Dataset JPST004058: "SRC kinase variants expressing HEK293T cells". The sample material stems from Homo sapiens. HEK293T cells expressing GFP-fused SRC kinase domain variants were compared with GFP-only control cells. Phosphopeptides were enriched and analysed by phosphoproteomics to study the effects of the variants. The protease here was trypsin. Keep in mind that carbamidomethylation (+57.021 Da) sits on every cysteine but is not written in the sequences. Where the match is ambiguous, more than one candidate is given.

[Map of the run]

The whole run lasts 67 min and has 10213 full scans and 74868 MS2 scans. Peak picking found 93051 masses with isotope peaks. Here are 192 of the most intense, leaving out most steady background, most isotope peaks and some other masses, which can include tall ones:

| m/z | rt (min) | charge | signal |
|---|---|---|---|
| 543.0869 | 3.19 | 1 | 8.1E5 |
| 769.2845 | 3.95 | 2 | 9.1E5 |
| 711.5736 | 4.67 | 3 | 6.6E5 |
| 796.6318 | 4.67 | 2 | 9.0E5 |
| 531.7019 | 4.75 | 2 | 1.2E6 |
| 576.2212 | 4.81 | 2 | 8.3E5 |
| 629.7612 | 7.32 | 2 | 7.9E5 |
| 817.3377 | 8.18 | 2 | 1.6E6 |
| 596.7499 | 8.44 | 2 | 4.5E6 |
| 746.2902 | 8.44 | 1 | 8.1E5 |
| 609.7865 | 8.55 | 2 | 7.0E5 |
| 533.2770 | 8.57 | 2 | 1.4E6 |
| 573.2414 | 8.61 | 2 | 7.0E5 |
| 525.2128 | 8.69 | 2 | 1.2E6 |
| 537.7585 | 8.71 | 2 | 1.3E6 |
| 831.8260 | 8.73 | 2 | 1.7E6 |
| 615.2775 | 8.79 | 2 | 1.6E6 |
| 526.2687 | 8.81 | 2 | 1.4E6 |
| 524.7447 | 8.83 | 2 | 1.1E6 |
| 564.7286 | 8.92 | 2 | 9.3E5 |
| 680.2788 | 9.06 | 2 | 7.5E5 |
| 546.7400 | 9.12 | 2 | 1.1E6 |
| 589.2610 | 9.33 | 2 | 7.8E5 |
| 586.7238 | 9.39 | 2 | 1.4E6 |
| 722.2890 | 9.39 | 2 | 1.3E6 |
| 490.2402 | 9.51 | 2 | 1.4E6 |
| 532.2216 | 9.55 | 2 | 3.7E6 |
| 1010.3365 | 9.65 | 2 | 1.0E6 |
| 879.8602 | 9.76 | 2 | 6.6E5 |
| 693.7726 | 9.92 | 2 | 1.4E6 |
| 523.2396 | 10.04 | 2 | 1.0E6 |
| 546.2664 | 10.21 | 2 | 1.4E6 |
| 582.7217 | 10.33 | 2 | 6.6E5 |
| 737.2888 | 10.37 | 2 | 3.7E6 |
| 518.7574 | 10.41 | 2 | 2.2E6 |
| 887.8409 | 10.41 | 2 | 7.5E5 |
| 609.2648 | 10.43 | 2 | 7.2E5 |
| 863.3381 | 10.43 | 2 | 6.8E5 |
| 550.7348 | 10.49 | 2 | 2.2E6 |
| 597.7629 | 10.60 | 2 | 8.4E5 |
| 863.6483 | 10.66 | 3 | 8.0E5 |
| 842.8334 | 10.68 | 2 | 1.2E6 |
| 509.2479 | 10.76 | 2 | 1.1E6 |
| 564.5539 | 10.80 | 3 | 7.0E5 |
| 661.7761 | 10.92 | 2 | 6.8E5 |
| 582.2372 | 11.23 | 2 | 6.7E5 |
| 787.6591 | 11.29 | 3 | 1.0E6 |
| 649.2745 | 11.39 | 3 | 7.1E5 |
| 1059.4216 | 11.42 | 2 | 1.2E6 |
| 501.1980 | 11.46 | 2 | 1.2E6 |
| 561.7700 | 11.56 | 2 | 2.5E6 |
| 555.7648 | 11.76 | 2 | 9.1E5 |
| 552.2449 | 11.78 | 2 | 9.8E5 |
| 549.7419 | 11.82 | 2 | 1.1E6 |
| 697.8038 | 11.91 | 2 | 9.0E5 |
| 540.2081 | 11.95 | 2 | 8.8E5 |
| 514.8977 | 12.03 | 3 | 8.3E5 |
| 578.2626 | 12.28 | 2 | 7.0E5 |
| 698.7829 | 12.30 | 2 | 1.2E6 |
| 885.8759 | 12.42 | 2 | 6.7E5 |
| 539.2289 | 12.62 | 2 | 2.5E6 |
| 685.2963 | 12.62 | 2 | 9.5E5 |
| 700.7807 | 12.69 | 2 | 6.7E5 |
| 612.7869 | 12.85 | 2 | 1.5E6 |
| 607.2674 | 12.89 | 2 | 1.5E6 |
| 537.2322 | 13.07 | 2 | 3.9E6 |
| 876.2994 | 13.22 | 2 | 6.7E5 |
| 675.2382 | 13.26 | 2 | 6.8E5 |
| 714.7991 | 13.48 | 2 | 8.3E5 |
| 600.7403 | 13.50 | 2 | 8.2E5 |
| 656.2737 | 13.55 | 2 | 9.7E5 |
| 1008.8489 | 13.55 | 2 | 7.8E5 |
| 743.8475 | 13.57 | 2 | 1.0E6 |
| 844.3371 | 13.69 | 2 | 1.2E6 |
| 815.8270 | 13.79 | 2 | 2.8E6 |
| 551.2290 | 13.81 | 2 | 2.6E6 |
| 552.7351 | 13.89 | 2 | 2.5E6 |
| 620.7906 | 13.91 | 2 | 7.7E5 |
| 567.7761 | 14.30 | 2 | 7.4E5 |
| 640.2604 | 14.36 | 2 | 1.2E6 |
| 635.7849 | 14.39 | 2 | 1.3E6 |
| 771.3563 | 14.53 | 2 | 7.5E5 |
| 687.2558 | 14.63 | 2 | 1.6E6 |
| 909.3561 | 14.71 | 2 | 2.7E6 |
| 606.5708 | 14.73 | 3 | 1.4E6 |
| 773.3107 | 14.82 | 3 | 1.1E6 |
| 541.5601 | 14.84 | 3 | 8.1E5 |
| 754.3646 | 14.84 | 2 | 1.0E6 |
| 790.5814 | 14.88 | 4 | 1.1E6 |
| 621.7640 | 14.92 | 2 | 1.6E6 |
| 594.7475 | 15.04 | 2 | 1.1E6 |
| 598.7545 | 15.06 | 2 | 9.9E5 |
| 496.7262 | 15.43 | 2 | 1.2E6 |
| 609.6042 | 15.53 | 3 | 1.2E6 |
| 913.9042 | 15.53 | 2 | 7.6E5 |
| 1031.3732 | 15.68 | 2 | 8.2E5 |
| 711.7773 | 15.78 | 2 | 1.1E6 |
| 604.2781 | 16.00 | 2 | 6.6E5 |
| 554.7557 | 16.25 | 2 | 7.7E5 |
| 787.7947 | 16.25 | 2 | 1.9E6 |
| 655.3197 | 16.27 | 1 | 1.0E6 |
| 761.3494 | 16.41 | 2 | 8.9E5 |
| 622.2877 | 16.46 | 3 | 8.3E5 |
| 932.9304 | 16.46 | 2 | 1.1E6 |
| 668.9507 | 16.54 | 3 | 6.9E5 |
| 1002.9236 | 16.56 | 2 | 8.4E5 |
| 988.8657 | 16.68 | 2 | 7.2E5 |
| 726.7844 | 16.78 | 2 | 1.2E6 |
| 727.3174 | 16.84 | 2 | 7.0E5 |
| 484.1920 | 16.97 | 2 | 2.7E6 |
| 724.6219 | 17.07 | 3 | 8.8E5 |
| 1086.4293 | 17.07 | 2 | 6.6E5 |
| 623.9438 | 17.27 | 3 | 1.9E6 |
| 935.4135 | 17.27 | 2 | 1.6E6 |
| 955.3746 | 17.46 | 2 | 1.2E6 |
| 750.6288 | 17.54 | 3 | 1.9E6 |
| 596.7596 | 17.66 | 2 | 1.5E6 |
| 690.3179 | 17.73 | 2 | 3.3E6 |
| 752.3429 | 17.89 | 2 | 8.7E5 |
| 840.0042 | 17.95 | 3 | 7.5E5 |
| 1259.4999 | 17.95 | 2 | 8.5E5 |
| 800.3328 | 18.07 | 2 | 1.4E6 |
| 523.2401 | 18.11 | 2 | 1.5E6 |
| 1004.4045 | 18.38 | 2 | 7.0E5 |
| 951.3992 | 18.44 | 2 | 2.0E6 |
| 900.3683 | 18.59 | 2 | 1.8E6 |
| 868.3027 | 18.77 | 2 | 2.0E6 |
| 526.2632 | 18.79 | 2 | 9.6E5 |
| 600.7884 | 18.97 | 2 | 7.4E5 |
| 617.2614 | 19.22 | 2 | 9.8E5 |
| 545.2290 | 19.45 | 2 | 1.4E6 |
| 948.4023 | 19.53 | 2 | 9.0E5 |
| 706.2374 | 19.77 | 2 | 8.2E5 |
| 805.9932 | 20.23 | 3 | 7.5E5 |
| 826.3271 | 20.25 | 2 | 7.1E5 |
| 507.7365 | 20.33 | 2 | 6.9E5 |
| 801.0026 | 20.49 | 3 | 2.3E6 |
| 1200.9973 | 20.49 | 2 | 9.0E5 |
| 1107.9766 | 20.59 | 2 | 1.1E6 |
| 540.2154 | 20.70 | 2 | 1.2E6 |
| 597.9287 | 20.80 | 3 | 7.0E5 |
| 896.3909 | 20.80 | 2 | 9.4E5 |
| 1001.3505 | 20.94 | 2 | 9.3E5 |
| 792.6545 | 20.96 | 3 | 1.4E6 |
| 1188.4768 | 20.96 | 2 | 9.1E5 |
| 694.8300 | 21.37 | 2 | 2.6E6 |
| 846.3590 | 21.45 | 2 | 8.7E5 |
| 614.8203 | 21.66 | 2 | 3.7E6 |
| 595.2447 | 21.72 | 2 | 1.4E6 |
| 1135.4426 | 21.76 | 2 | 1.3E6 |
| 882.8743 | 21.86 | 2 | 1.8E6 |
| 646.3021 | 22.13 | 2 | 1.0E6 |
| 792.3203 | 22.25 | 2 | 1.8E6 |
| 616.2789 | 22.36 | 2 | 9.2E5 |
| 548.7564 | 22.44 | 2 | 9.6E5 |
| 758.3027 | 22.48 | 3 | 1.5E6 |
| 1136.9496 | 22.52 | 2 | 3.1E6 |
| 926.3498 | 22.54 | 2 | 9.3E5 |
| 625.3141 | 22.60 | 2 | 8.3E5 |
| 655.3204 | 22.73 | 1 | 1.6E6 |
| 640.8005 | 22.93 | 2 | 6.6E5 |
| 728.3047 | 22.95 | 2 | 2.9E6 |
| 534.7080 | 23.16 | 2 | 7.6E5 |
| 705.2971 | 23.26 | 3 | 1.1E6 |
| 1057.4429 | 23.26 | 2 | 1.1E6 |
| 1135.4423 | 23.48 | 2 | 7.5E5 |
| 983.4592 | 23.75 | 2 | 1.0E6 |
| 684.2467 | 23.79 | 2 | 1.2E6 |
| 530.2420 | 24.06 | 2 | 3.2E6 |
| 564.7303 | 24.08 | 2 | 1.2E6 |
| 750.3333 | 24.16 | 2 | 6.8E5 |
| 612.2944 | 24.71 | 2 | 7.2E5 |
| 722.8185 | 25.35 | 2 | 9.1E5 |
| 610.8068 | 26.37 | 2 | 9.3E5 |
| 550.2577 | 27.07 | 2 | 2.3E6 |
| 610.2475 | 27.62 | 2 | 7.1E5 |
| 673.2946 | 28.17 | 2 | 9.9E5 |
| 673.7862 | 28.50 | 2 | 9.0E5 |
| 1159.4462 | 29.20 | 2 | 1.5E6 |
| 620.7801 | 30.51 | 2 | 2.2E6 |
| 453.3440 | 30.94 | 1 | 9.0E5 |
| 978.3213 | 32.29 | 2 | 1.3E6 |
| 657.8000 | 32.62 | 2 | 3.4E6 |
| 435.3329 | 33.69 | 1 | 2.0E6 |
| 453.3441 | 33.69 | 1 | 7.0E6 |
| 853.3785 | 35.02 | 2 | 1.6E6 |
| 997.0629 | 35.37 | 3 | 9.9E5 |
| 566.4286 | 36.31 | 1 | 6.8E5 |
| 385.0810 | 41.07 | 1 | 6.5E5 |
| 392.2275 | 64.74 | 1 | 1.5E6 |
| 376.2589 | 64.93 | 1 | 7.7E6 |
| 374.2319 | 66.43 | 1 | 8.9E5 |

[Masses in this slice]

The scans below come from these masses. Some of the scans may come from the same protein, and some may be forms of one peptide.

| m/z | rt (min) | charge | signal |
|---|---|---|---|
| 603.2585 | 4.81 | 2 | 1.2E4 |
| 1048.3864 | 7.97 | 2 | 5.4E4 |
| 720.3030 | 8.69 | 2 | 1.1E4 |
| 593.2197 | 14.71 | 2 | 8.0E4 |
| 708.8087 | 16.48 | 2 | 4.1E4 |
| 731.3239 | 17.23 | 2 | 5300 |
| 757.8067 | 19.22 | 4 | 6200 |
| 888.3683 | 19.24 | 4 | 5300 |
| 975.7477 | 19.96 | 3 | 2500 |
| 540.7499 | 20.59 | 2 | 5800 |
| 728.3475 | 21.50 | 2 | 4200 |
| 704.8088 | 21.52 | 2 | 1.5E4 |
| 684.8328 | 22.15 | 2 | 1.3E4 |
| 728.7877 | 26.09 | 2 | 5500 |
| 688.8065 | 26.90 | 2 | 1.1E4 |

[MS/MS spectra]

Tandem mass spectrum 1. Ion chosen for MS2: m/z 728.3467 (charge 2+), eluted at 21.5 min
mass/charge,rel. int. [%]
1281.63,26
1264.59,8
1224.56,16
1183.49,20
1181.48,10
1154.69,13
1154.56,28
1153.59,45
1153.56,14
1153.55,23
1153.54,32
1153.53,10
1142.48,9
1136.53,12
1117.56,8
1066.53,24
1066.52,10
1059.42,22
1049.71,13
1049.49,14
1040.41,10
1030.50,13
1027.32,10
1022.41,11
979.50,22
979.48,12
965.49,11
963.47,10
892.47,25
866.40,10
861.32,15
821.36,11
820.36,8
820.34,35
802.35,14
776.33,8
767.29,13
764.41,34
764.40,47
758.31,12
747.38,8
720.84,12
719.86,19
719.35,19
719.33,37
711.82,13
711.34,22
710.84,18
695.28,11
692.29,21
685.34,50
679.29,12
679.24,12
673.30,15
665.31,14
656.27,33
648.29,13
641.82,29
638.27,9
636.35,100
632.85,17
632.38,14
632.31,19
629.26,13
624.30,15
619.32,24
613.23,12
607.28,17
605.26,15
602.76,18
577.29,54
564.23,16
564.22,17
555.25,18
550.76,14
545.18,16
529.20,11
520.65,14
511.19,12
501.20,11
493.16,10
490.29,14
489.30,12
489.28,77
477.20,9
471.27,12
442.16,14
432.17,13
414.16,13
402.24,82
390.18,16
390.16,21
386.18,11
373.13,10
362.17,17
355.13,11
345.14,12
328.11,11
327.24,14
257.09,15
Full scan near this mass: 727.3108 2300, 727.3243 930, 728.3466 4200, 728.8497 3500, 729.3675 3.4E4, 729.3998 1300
Leading candidate: SSQSSSQQFSGIGR (very strong, 99%)
Source protein: Probable ATP-dependent RNA helicase DDX17 (DDX17, Q92841)
Peak assignments: 362.17 = a4; 373.13 = b4-NH3; 390.16 = b4; 402.24 = y4; 471.27 = y5-H2O; 477.20 = b5; 489.28 = y5; 564.23 = b6; 577.29 = y11²⁺; 619.32 = y6-NH3; 632.31 = y12-H2O²⁺; 636.35 = y6; 692.29 = b7; 719.33 = parent-H2O²⁺; 747.38 = y7-NH3; 764.40 = y7; 802.35 = b8-H2O; 820.34 = b8; 892.47 = y8; 979.50 = y9; 1049.49 = y10-NH3; 1066.53 = y10; 1136.53 = y11-NH3; 1153.56 = y11; 1224.56 = b12; 1264.59 = y12-NH3; 1281.63 = y12

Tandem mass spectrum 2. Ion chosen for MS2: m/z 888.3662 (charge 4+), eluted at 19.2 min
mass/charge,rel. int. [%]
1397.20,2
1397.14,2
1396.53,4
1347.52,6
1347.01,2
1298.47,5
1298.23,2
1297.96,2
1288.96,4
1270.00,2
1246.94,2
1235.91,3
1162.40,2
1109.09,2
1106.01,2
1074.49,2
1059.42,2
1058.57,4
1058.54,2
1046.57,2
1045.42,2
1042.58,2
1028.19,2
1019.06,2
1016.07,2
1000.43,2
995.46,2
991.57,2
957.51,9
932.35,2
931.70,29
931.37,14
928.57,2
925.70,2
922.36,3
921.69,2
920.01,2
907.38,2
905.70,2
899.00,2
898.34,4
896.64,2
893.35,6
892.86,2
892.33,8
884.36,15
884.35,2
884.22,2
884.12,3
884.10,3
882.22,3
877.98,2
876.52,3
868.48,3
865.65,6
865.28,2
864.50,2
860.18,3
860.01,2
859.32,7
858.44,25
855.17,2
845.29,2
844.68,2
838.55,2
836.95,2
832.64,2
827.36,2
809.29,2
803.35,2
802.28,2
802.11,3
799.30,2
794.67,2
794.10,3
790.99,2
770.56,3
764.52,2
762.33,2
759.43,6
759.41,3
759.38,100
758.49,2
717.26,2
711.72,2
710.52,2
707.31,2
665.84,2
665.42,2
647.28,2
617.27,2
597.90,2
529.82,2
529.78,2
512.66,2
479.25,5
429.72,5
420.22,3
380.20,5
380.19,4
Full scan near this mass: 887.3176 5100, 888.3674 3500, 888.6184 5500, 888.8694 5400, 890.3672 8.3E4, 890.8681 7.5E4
Leading candidate: S(+79.97)S(+79.97)SQRSPS(+79.97)PGPNHTSNSSNASNATVVPQNSSAR (very weak, 15%); alternatively S(+79.97)SS(+79.97)QRSPS(+79.97)PGPNHTSNSSNASNATVVPQNSSAR (very weak, 10%); alternatively S(+79.97)S(+79.97)SQRS(+79.97)PSPGPNHTSNSSNASNATVVPQNSSAR (very weak, 10%); alternatively S(+79.97)SS(+79.97)QRS(+79.97)PSPGPNHTSNSSNASNATVVPQNSSAR (very weak, 10%)
Source protein: WW domain-containing adapter protein with coiled-coil (WAC, Q9BTA9), if the peptide is right
Peak assignments for the leading candidate: 380.19 = y7²⁺; 420.22 = y4; 429.72 = y8²⁺; 479.25 = y9²⁺; 529.78 = y10²⁺; 665.84 = y13²⁺; 711.72 = b12²⁺; 717.26 = b19³⁺; 759.38 = y7; 858.44 = y8; 865.28 = b15-H2O²⁺; 884.10 = parent-NH3⁴⁺; 884.35 = parent-NH3⁴⁺ 13C; 898.34 = b25³⁺; 931.37 = b26³⁺; 931.70 = b26³⁺ 13C; 957.51 = y9; 1058.57 = y10; 1246.94 = b23²⁺; 1288.96 = b24-NH3²⁺; 1347.01 = b25²⁺; 1347.52 = b25²⁺ 13C; 1396.53 = b26²⁺

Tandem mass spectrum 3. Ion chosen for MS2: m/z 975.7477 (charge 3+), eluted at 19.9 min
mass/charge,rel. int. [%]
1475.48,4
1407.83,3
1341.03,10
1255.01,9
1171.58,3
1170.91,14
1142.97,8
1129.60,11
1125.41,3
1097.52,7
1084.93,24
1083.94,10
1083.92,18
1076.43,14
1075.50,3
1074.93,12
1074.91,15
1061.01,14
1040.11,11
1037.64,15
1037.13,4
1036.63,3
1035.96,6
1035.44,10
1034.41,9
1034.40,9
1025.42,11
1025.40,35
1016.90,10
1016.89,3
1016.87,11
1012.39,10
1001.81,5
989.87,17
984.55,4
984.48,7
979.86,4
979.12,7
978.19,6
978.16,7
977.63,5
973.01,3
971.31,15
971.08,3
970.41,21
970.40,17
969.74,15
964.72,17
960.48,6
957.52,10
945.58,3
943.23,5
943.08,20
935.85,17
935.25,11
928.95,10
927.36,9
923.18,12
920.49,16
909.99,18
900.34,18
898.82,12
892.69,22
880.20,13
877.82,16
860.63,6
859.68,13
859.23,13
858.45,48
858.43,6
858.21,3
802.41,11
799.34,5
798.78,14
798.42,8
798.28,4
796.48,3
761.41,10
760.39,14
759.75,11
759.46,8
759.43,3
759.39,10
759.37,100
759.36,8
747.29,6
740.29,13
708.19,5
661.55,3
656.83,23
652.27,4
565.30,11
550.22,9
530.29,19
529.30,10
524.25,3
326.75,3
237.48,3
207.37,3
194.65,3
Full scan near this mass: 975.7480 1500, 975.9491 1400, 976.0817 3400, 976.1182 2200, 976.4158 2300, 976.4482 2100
Leading candidate: S(+79.97)PS(+79.97)PGPNHTSNSSNASNATVVPQNSSAR (very weak, 15%); alternatively S(+79.97)PSPGPNHTSNSS(+79.97)NASNATVVPQNSSAR (very weak, 10%); alternatively S(+79.97)PSPGPNHTSNS(+79.97)SNASNATVVPQNSSAR (very weak, 5%); alternatively S(+79.97)PSPGPNHTS(+79.97)NSSNASNATVVPQNSSAR (very weak, 5%)
Source protein: WW domain-containing adapter protein with coiled-coil (WAC, Q9BTA9), if the peptide is right
Peak assignments for the leading candidate: 565.30 = y11²⁺; 656.83 = y13-H2O²⁺; 759.37 = y7; 798.28 = b15²⁺; 858.45 = y8; 898.82 = b17²⁺; 943.08 = parent-H3PO4³⁺; 957.52 = y9; 969.74 = parent-H2O³⁺; 1025.40 = b20-H2O²⁺; 1034.40 = b20²⁺; 1074.93 = b21-H2O²⁺; 1083.92 = b21²⁺; 1129.60 = y11

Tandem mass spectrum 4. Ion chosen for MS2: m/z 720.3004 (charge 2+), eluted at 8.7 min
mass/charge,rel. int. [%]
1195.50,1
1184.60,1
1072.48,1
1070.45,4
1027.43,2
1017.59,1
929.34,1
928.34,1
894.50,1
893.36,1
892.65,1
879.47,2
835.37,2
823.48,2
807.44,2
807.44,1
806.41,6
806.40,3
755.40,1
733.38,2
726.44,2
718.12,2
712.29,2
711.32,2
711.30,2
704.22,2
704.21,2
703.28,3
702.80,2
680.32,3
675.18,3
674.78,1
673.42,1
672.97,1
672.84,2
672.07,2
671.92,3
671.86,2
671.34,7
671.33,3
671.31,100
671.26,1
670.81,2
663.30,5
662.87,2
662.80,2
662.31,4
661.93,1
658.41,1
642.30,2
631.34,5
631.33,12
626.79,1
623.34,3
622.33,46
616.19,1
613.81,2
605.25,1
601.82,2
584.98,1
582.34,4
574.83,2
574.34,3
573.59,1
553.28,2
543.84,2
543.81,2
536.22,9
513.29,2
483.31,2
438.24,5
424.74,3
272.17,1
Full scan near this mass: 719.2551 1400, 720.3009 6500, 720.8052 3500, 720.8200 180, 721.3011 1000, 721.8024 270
Leading candidate: (+42.01)-MAEDVSSAAPS(+79.97)PR (strong, 90%)
Source protein: Telomeric repeat-binding factor 1 (TERF1, P54274)
Peak assignments: 272.17 = y2; 438.24 = y4-H3PO4; 536.22 = y4; 671.31 = parent-H3PO4²⁺; 711.30 = parent-H2O²⁺; 1070.45 = b11-H3PO4; 1195.50 = y11

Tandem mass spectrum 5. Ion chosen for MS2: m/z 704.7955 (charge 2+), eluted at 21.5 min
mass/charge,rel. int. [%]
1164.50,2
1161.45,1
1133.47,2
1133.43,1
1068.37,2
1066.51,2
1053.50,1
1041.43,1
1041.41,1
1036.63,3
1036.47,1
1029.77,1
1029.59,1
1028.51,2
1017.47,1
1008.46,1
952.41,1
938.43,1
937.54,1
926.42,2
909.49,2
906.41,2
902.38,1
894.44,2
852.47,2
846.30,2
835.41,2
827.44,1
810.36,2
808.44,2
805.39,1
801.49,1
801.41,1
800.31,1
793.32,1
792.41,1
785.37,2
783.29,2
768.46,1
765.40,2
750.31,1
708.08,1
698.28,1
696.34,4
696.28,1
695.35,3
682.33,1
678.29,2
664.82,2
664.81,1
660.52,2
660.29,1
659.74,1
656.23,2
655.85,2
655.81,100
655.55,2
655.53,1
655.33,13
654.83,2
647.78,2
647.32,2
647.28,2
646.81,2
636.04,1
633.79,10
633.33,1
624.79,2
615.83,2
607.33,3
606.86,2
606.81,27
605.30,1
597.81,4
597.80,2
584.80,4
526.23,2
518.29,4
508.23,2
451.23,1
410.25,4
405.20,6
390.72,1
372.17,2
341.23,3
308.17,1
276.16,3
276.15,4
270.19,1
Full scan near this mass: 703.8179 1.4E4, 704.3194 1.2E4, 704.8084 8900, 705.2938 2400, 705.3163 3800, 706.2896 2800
Leading candidate: RLAS(+79.97)TS(+79.97)DIEEK (strong, 90%); alternatively RLAS(+79.97)T(+79.97)SDIEEK (very weak, 5%)
Source protein: Protein phosphatase 1 regulatory subunit 12A (PPP1R12A, O14974)
Peak assignments for the leading candidate: 270.19 = b2; 276.15 = y2; 405.20 = y3; 508.23 = b4; 518.29 = y4; 655.81 = parent-H3PO4²⁺; 696.28 = parent-NH3²⁺; 783.29 = y6-NH3; 793.32 = b7-H3PO4; 800.31 = y6; 906.41 = b8-H3PO4; 1133.43 = b9; 1164.50 = b10-H3PO4

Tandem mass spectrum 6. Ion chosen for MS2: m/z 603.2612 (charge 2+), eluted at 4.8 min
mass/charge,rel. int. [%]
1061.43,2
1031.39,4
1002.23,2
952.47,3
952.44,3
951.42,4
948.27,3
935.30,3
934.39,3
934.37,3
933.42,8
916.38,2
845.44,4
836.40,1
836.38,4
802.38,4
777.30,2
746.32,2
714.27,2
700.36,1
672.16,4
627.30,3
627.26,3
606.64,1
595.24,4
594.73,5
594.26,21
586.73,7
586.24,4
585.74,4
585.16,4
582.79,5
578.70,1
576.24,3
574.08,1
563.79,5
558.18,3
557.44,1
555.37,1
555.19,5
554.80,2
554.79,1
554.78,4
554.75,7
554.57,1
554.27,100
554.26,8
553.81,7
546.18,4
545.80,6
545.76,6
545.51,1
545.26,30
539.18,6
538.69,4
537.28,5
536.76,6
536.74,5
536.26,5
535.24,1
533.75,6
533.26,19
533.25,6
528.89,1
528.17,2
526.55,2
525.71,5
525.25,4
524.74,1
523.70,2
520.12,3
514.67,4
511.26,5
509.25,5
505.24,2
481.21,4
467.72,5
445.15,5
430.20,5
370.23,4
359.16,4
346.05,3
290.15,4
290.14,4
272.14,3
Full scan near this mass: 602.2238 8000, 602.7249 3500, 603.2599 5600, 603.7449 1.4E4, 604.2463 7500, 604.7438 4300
Leading candidate: RDSAS(+79.97)YRDR (strong, 95%)
Source protein: Probable ATP-dependent RNA helicase DDX17 (DDX17, Q92841)
Peak assignments: 272.14 = b2; 290.15 = y2; 359.16 = b3; 430.20 = b4; 554.27 = parent-H3PO4²⁺; 594.26 = parent-H2O²⁺; 594.73 = parent-NH3²⁺; 836.40 = y7-H3PO4; 916.38 = b7; 933.42 = b8-H3PO4; 934.37 = y7; 951.42 = y8-H3PO4; 1031.39 = b8

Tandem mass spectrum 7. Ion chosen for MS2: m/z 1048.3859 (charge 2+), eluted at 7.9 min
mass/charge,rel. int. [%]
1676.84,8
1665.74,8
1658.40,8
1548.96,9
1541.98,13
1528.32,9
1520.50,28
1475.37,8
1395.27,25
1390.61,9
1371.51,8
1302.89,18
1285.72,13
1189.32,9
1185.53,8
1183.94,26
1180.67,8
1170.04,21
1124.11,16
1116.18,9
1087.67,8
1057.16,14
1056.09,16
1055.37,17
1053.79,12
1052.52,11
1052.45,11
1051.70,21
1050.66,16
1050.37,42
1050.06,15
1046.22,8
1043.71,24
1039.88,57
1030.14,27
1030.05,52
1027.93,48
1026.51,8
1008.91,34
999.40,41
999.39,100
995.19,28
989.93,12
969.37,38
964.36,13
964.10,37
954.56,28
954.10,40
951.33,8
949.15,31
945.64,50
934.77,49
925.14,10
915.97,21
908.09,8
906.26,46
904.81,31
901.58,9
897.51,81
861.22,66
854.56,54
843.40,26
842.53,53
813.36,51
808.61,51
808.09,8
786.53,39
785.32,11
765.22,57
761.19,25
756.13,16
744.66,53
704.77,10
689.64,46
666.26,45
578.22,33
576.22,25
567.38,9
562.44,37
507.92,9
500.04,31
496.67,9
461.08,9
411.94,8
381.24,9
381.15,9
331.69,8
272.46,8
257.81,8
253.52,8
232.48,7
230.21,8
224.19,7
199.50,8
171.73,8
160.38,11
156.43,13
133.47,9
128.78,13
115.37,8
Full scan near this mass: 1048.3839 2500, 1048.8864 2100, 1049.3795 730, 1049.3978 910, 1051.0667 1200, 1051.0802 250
Leading candidate: unknown

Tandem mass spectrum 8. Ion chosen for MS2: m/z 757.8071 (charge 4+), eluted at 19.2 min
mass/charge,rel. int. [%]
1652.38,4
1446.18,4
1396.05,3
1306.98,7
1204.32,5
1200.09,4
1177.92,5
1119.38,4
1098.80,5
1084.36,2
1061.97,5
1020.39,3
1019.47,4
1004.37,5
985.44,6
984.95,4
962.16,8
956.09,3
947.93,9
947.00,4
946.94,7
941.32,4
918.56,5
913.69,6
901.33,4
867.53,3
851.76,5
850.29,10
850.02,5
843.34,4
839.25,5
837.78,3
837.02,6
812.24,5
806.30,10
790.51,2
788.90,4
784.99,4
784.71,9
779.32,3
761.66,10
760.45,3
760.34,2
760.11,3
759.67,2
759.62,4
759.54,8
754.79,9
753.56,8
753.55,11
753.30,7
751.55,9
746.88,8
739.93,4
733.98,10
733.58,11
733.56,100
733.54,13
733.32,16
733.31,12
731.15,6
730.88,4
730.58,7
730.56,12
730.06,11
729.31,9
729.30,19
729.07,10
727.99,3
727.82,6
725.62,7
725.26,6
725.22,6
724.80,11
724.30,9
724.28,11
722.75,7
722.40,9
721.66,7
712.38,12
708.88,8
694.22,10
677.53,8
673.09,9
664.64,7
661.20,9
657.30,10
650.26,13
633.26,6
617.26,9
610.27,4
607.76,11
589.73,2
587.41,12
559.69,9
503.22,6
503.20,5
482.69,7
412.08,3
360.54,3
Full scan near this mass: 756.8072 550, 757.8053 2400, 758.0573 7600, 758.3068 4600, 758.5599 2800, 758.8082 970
Leading candidate: no reliable match

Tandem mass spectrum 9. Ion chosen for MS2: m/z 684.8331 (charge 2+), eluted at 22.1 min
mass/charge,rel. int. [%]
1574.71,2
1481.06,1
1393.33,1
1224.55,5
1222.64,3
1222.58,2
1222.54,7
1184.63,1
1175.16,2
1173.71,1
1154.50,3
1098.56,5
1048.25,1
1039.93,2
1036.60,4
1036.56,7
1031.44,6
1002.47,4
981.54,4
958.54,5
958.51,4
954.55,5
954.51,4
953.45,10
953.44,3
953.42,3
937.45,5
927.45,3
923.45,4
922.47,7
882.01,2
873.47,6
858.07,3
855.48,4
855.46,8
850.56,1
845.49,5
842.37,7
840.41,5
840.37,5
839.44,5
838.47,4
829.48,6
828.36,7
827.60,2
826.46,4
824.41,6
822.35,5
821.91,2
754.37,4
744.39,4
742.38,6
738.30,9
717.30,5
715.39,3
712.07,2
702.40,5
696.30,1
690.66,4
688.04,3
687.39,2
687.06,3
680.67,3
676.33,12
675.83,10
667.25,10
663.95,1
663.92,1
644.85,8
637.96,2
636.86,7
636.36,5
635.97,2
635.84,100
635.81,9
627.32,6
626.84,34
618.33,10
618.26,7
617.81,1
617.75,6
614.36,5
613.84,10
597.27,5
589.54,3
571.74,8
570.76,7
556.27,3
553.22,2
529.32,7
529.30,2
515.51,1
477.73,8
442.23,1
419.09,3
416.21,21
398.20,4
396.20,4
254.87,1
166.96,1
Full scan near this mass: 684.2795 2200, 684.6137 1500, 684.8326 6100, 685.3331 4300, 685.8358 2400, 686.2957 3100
Leading candidate: RSS(+79.97)TLSQLPGDK (weak, 55%); alternatively RS(+79.97)STLSQLPGDK (very weak, 25%); alternatively RSST(+79.97)LSQLPGDK (very weak, 10%)
Source protein: C-Jun-amino-terminal kinase-interacting protein 4 (SPAG9, O60271)
Peak assignments for the leading candidate: 398.20 = y4-H2O; 416.21 = y4; 529.30 = y5; 635.84 = parent-H3PO4²⁺; 675.83 = parent-H2O²⁺; 676.33 = parent-H2O²⁺ 13C; 742.38 = b7-H3PO4; 744.39 = y7; 822.35 = b7-H2O; 840.37 = b7; 855.46 = b8-H3PO4; 953.45 = b8; 958.51 = y9; 1222.54 = b11

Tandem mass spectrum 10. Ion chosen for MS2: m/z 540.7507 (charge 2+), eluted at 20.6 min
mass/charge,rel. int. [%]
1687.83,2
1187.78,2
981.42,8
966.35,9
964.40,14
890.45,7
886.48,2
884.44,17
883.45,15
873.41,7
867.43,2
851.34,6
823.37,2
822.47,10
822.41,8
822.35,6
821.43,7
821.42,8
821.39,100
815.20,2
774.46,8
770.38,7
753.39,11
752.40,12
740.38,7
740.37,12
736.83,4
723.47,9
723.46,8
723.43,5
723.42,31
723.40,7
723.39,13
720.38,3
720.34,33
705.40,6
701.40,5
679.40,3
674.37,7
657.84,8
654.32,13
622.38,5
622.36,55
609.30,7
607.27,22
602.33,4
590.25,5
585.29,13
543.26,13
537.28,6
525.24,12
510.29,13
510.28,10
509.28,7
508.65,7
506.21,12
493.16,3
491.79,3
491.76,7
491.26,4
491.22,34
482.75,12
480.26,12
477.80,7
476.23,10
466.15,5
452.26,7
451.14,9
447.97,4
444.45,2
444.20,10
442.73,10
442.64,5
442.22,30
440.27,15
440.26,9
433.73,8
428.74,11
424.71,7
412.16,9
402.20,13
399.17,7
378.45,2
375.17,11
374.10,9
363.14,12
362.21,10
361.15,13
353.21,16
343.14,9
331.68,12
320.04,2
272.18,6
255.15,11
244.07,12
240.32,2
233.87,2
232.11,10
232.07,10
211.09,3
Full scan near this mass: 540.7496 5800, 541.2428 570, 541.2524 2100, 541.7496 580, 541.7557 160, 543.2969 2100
Leading candidate: VCTIS(+79.97)PAPR (very strong, 99%)
Source protein: Protein CBFA2T2 (CBFA2T2, O43439)
Peak assignments: 232.11 = a2; 272.18 = y2; 343.14 = b3-H2O; 361.15 = b3; 362.21 = y7-H3PO4²⁺; 375.17 = internal CTI; 402.20 = y7-H2O²⁺; 440.26 = y4; 442.22 = y8-H3PO4²⁺; 491.22 = y8²⁺; 491.76 = parent-H3PO4²⁺; 509.28 = y5-H3PO4; 543.26 = b5-H3PO4; 607.27 = y5; 622.36 = y6-H3PO4; 720.34 = y6; 723.42 = y7-H3PO4; 821.39 = y7; 883.45 = y8-H3PO4; 964.40 = y8-NH3; 981.42 = y8

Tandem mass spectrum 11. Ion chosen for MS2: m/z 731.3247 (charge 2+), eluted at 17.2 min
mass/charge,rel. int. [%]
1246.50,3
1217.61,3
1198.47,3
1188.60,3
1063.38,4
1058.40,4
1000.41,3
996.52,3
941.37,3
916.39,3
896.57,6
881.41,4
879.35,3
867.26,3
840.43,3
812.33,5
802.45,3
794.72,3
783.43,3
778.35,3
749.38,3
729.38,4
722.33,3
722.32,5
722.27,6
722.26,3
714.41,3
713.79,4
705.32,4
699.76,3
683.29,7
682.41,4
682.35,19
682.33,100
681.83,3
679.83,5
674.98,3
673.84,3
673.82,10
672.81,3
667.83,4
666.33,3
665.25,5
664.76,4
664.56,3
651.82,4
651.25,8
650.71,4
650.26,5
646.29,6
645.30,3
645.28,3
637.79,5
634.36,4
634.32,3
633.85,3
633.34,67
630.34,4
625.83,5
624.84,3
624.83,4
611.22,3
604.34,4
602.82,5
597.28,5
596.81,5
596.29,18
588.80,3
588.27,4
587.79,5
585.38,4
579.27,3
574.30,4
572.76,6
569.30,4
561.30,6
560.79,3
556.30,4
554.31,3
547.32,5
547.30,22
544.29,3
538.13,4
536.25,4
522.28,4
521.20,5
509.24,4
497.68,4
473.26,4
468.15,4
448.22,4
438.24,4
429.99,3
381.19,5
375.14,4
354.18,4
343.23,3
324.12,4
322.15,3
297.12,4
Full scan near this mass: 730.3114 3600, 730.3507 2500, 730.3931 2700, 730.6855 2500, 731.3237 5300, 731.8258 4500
Leading candidate: TAS(+79.97)QLS(+79.97)ENKPVK (very strong, 98%)
Source protein: NK-tumor recognition protein (NKTR, P30414)
Peak assignments: 343.23 = y3; 468.15 = b4; 585.38 = y5; 596.29 = y10-H3PO4²⁺; 645.28 = y10²⁺; 650.26 = b6-H3PO4; 682.33 = parent-H3PO4²⁺; 714.41 = y6; 722.32 = parent-H2O²⁺; 783.43 = y7-H3PO4; 881.41 = y7; 1198.47 = b10-H2O

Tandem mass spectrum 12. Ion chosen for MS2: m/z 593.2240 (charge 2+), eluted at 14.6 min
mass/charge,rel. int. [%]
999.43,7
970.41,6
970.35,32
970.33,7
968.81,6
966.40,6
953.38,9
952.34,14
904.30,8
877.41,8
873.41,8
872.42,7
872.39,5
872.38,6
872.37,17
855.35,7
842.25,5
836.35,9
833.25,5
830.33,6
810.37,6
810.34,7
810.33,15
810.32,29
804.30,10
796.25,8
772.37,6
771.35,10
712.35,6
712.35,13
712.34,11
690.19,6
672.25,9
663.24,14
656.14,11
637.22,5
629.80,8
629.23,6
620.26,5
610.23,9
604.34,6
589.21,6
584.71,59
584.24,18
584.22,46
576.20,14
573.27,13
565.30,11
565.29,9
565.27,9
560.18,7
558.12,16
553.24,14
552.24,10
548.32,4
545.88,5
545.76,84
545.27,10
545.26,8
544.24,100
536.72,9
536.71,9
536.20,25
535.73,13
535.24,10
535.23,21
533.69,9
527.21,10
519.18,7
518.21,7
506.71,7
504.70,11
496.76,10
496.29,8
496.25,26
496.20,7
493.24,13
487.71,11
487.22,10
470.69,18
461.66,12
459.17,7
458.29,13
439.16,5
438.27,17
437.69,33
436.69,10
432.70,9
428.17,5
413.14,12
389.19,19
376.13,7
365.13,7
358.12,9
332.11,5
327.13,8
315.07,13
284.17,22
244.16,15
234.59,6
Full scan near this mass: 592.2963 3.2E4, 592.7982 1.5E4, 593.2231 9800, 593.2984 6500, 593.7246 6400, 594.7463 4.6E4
Leading candidate: NTCFS(+79.97)PDHK (very strong, 99%)
Source protein: Tetratricopeptide repeat protein 28 (TTC28, Q96AY4)
Peak assignments: 284.17 = y2; 358.12 = b3-H2O; 376.13 = b3; 436.69 = y7-H3PO4²⁺; 487.22 = y8-H3PO4²⁺; 496.25 = y4; 536.20 = y8²⁺; 544.24 = parent-H3PO4²⁺; 565.27 = y5-H3PO4; 584.22 = parent-H2O²⁺; 584.71 = parent-NH3²⁺; 663.24 = y5; 690.19 = b5; 712.34 = y6-H3PO4; 804.30 = b7-H3PO4; 810.32 = y6; 872.37 = y7-H3PO4; 952.34 = y7-H2O; 970.35 = y7

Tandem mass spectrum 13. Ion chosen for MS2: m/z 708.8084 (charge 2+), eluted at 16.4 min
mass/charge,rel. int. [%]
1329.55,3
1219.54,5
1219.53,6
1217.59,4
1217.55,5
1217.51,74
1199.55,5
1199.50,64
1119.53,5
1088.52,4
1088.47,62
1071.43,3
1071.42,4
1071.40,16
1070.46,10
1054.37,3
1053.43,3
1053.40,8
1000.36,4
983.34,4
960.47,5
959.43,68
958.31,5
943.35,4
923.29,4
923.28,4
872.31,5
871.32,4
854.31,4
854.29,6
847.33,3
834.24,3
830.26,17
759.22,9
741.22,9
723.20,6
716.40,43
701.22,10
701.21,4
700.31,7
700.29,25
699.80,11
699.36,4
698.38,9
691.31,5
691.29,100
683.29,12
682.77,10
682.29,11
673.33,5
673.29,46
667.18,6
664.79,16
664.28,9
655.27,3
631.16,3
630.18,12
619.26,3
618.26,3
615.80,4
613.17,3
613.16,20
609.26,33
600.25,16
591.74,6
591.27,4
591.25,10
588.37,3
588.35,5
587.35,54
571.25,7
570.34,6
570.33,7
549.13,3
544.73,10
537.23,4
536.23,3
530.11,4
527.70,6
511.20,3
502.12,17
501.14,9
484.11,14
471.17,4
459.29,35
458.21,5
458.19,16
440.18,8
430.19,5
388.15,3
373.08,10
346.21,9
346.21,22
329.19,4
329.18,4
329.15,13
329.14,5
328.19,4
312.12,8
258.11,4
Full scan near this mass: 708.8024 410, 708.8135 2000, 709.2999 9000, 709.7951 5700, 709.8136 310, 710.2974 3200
Leading candidate: AQEEY(+79.97)EQIQAK (very strong, 99%)
Source protein: Thyroid transcription factor 1-associated protein 26 (CCDC59, Q9P031)
Peak assignments: 258.11 = internal QE; 312.12 = b3-NH3; 329.15 = b3; 329.18 = y3-NH3; 346.21 = y3; 373.08 = internal EY(+79.97); 430.19 = a4; 440.18 = b4-H2O; 458.19 = b4; 459.29 = y4; 484.11 = internal EEY(+79.97)-H2O; 501.14 = internal Y(+79.97)EQ; 502.12 = internal EEY(+79.97); 536.23 = y8-NH3²⁺; 544.73 = y8²⁺; 570.33 = y5-NH3; 587.35 = y5; 600.25 = y9-H2O²⁺; 609.26 = y9²⁺; 630.18 = internal QEEY(+79.97); 631.16 = internal EEY(+79.97)E; 664.28 = y10-H2O²⁺; 664.79 = y10-NH3²⁺; 673.29 = y10²⁺; 698.38 = y6-H2O; 699.36 = y6-NH3; 699.80 = parent-H2O²⁺; 700.29 = parent-NH3²⁺; 701.22 = b5; 716.40 = y6; 830.26 = b6; 958.31 = b7; 959.43 = y7; 1053.40 = b8-H2O; 1054.37 = b8-NH3; 1070.46 = y8-H2O; 1071.40 = b8; 1071.43 = y8-NH3; 1088.47 = y8; 1199.50 = y9-H2O; 1217.51 = y9

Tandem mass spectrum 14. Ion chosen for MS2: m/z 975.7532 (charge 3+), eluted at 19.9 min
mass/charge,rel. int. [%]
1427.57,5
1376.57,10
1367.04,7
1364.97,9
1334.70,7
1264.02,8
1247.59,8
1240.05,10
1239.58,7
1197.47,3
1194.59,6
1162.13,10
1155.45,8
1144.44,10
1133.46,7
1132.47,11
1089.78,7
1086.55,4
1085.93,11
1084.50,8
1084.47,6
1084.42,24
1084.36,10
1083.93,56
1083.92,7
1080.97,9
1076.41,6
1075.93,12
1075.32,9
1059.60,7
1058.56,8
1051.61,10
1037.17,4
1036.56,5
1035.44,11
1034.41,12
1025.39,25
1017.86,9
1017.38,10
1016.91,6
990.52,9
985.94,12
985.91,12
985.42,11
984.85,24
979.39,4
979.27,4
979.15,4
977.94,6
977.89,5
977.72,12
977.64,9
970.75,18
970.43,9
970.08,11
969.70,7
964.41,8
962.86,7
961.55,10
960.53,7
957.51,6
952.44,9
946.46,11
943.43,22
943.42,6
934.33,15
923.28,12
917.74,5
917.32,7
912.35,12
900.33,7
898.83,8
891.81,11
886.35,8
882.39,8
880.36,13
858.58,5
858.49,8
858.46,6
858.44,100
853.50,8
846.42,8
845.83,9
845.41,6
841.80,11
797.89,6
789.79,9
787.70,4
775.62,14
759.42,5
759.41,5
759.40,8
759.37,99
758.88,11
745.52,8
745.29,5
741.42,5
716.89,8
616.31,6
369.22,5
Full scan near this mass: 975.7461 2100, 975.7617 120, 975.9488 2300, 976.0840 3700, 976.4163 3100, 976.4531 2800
Leading candidate: S(+79.97)PS(+79.97)PGPNHTSNSSNASNATVVPQNSSAR (weak, 45%); alternatively S(+79.97)PSPGPNHTSNSSNAS(+79.97)NATVVPQNSSAR (very weak, 10%); alternatively S(+79.97)PSPGPNHTS(+79.97)NSSNASNATVVPQNSSAR (very weak, 5%)
Source protein: WW domain-containing adapter protein with coiled-coil (WAC, Q9BTA9), if the peptide is right
Peak assignments for the leading candidate: 759.37 = y7; 841.80 = b16²⁺; 845.41 = y17²⁺; 858.44 = y8; 898.83 = b17²⁺; 934.33 = b18²⁺; 957.51 = y9; 970.08 = parent-NH3³⁺; 984.85 = b19²⁺; 985.42 = b20-H3PO4²⁺; 1025.39 = b20-H2O²⁺; 1034.41 = b20²⁺; 1058.56 = y10; 1083.93 = b21²⁺; 1132.47 = b22²⁺; 1247.59 = y25²⁺; 1367.04 = b27-H2O²⁺

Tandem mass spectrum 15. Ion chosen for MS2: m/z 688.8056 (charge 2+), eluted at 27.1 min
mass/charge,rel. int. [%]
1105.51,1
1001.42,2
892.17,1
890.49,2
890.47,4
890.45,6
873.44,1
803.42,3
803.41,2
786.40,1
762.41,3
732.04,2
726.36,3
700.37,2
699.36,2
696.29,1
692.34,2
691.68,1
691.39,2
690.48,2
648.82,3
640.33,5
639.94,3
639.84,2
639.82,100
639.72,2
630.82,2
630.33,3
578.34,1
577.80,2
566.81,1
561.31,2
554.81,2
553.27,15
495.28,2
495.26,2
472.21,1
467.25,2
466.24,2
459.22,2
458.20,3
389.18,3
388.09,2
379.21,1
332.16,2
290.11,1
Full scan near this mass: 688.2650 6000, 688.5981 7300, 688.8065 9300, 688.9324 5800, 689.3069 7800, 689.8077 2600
Leading candidate: GS(+79.97)YVSIHSSGFR (strong, 95%)
Source protein: ATP-dependent RNA helicase DDX39A (DDX39A, O00148) (or a close relative)
Peak assignments: 290.11 = b3-H3PO4; 379.21 = y3; 388.09 = b3; 389.18 = b4-H3PO4; 466.24 = y4; 495.26 = y9²⁺; 553.27 = y5; 639.82 = parent-H3PO4²⁺; 726.36 = b7-H3PO4; 803.42 = y7; 890.45 = y8

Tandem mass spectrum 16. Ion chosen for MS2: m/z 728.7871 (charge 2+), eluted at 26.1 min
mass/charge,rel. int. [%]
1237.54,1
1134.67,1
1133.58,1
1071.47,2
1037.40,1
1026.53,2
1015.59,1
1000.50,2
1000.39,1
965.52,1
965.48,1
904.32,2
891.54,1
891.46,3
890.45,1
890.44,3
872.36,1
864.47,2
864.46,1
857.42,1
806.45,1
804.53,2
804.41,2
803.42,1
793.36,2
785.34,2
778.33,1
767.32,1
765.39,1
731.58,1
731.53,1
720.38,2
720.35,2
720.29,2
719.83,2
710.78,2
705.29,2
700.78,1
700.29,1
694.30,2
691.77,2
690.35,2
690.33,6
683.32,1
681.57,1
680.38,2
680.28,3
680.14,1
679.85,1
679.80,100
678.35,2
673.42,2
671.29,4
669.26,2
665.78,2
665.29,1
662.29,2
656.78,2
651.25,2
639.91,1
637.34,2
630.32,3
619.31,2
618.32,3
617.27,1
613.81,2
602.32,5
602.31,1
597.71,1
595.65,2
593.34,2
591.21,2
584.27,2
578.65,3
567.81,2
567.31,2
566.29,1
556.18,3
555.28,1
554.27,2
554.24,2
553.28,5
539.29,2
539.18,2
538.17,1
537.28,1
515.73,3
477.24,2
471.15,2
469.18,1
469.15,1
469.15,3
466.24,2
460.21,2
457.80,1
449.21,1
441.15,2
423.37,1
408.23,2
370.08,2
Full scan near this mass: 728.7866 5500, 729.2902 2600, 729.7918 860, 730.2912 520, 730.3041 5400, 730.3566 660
Against scan 15, this peptide measures about 79.96 Da heavier. The peaks in common include scan 15's y4, y5, y7 and y8.
Leading candidate: GS(+79.97)Y(+79.97)VSIHSSGFR (moderate, 75%); alternatively GSY(+79.97)VS(+79.97)IHSSGFR (very weak, 25%)
Source protein: ATP-dependent RNA helicase DDX39A (DDX39A, O00148) (or a close relative)
Peak assignments for the leading candidate: 370.08 = b3-H3PO4; 449.21 = y4-NH3; 466.24 = y4; 469.15 = b4-H3PO4; 553.28 = y5; 556.18 = b5-H3PO4; 669.26 = b6-H3PO4; 679.80 = parent-H3PO4²⁺; 690.33 = y6; 691.77 = y11-NH3²⁺; 700.29 = y11²⁺; 803.42 = y7; 890.45 = y8; 904.32 = b7; 1037.40 = b10-H3PO4

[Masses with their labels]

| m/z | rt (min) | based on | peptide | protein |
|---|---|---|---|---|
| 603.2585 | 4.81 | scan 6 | RDSAS(+79.97)YRDR | DDX17 |
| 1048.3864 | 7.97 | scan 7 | no label | - |
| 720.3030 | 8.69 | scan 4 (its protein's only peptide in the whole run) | (+42.01)-MAEDVSSAAPS(+79.97)PR | TERF1 (rests on one peptide) |
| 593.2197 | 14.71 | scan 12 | NTCFS(+79.97)PDHK | TTC28 |
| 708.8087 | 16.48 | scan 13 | AQEEY(+79.97)EQIQAK | CCDC59 |
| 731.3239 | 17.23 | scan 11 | TAS(+79.97)QLS(+79.97)ENKPVK | NKTR |
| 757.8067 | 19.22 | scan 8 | no label | - |
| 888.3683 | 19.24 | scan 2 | S(+79.97)S(+79.97)SQRSPS(+79.97)PGPNHTSNSSNASNATVVPQNSSAR (only a guess) | WAC, if the peptide is right |
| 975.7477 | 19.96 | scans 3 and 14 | S(+79.97)PS(+79.97)PGPNHTSNSSNASNATVVPQNSSAR (only a guess) | WAC, if the peptide is right |
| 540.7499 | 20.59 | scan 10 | VCTIS(+79.97)PAPR | CBFA2T2 |
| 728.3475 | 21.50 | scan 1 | SSQSSSQQFSGIGR | DDX17 |
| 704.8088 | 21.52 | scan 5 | RLAS(+79.97)TS(+79.97)DIEEK (site uncertain) | PPP1R12A |
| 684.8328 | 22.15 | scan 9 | RSS(+79.97)TLSQLPGDK (site uncertain) | SPAG9 |
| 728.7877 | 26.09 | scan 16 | GS(+79.97)Y(+79.97)VSIHSSGFR (site uncertain) | DDX39A (or a close relative) |
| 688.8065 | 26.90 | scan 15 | GS(+79.97)YVSIHSSGFR | DDX39A (or a close relative) |

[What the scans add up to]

- Scans 1 and 6: 2 peptides of Probable ATP-dependent RNA helicase DDX17 (DDX17, Q92841). These scans cover residues 597-605 and 671-684 of its 729 residues.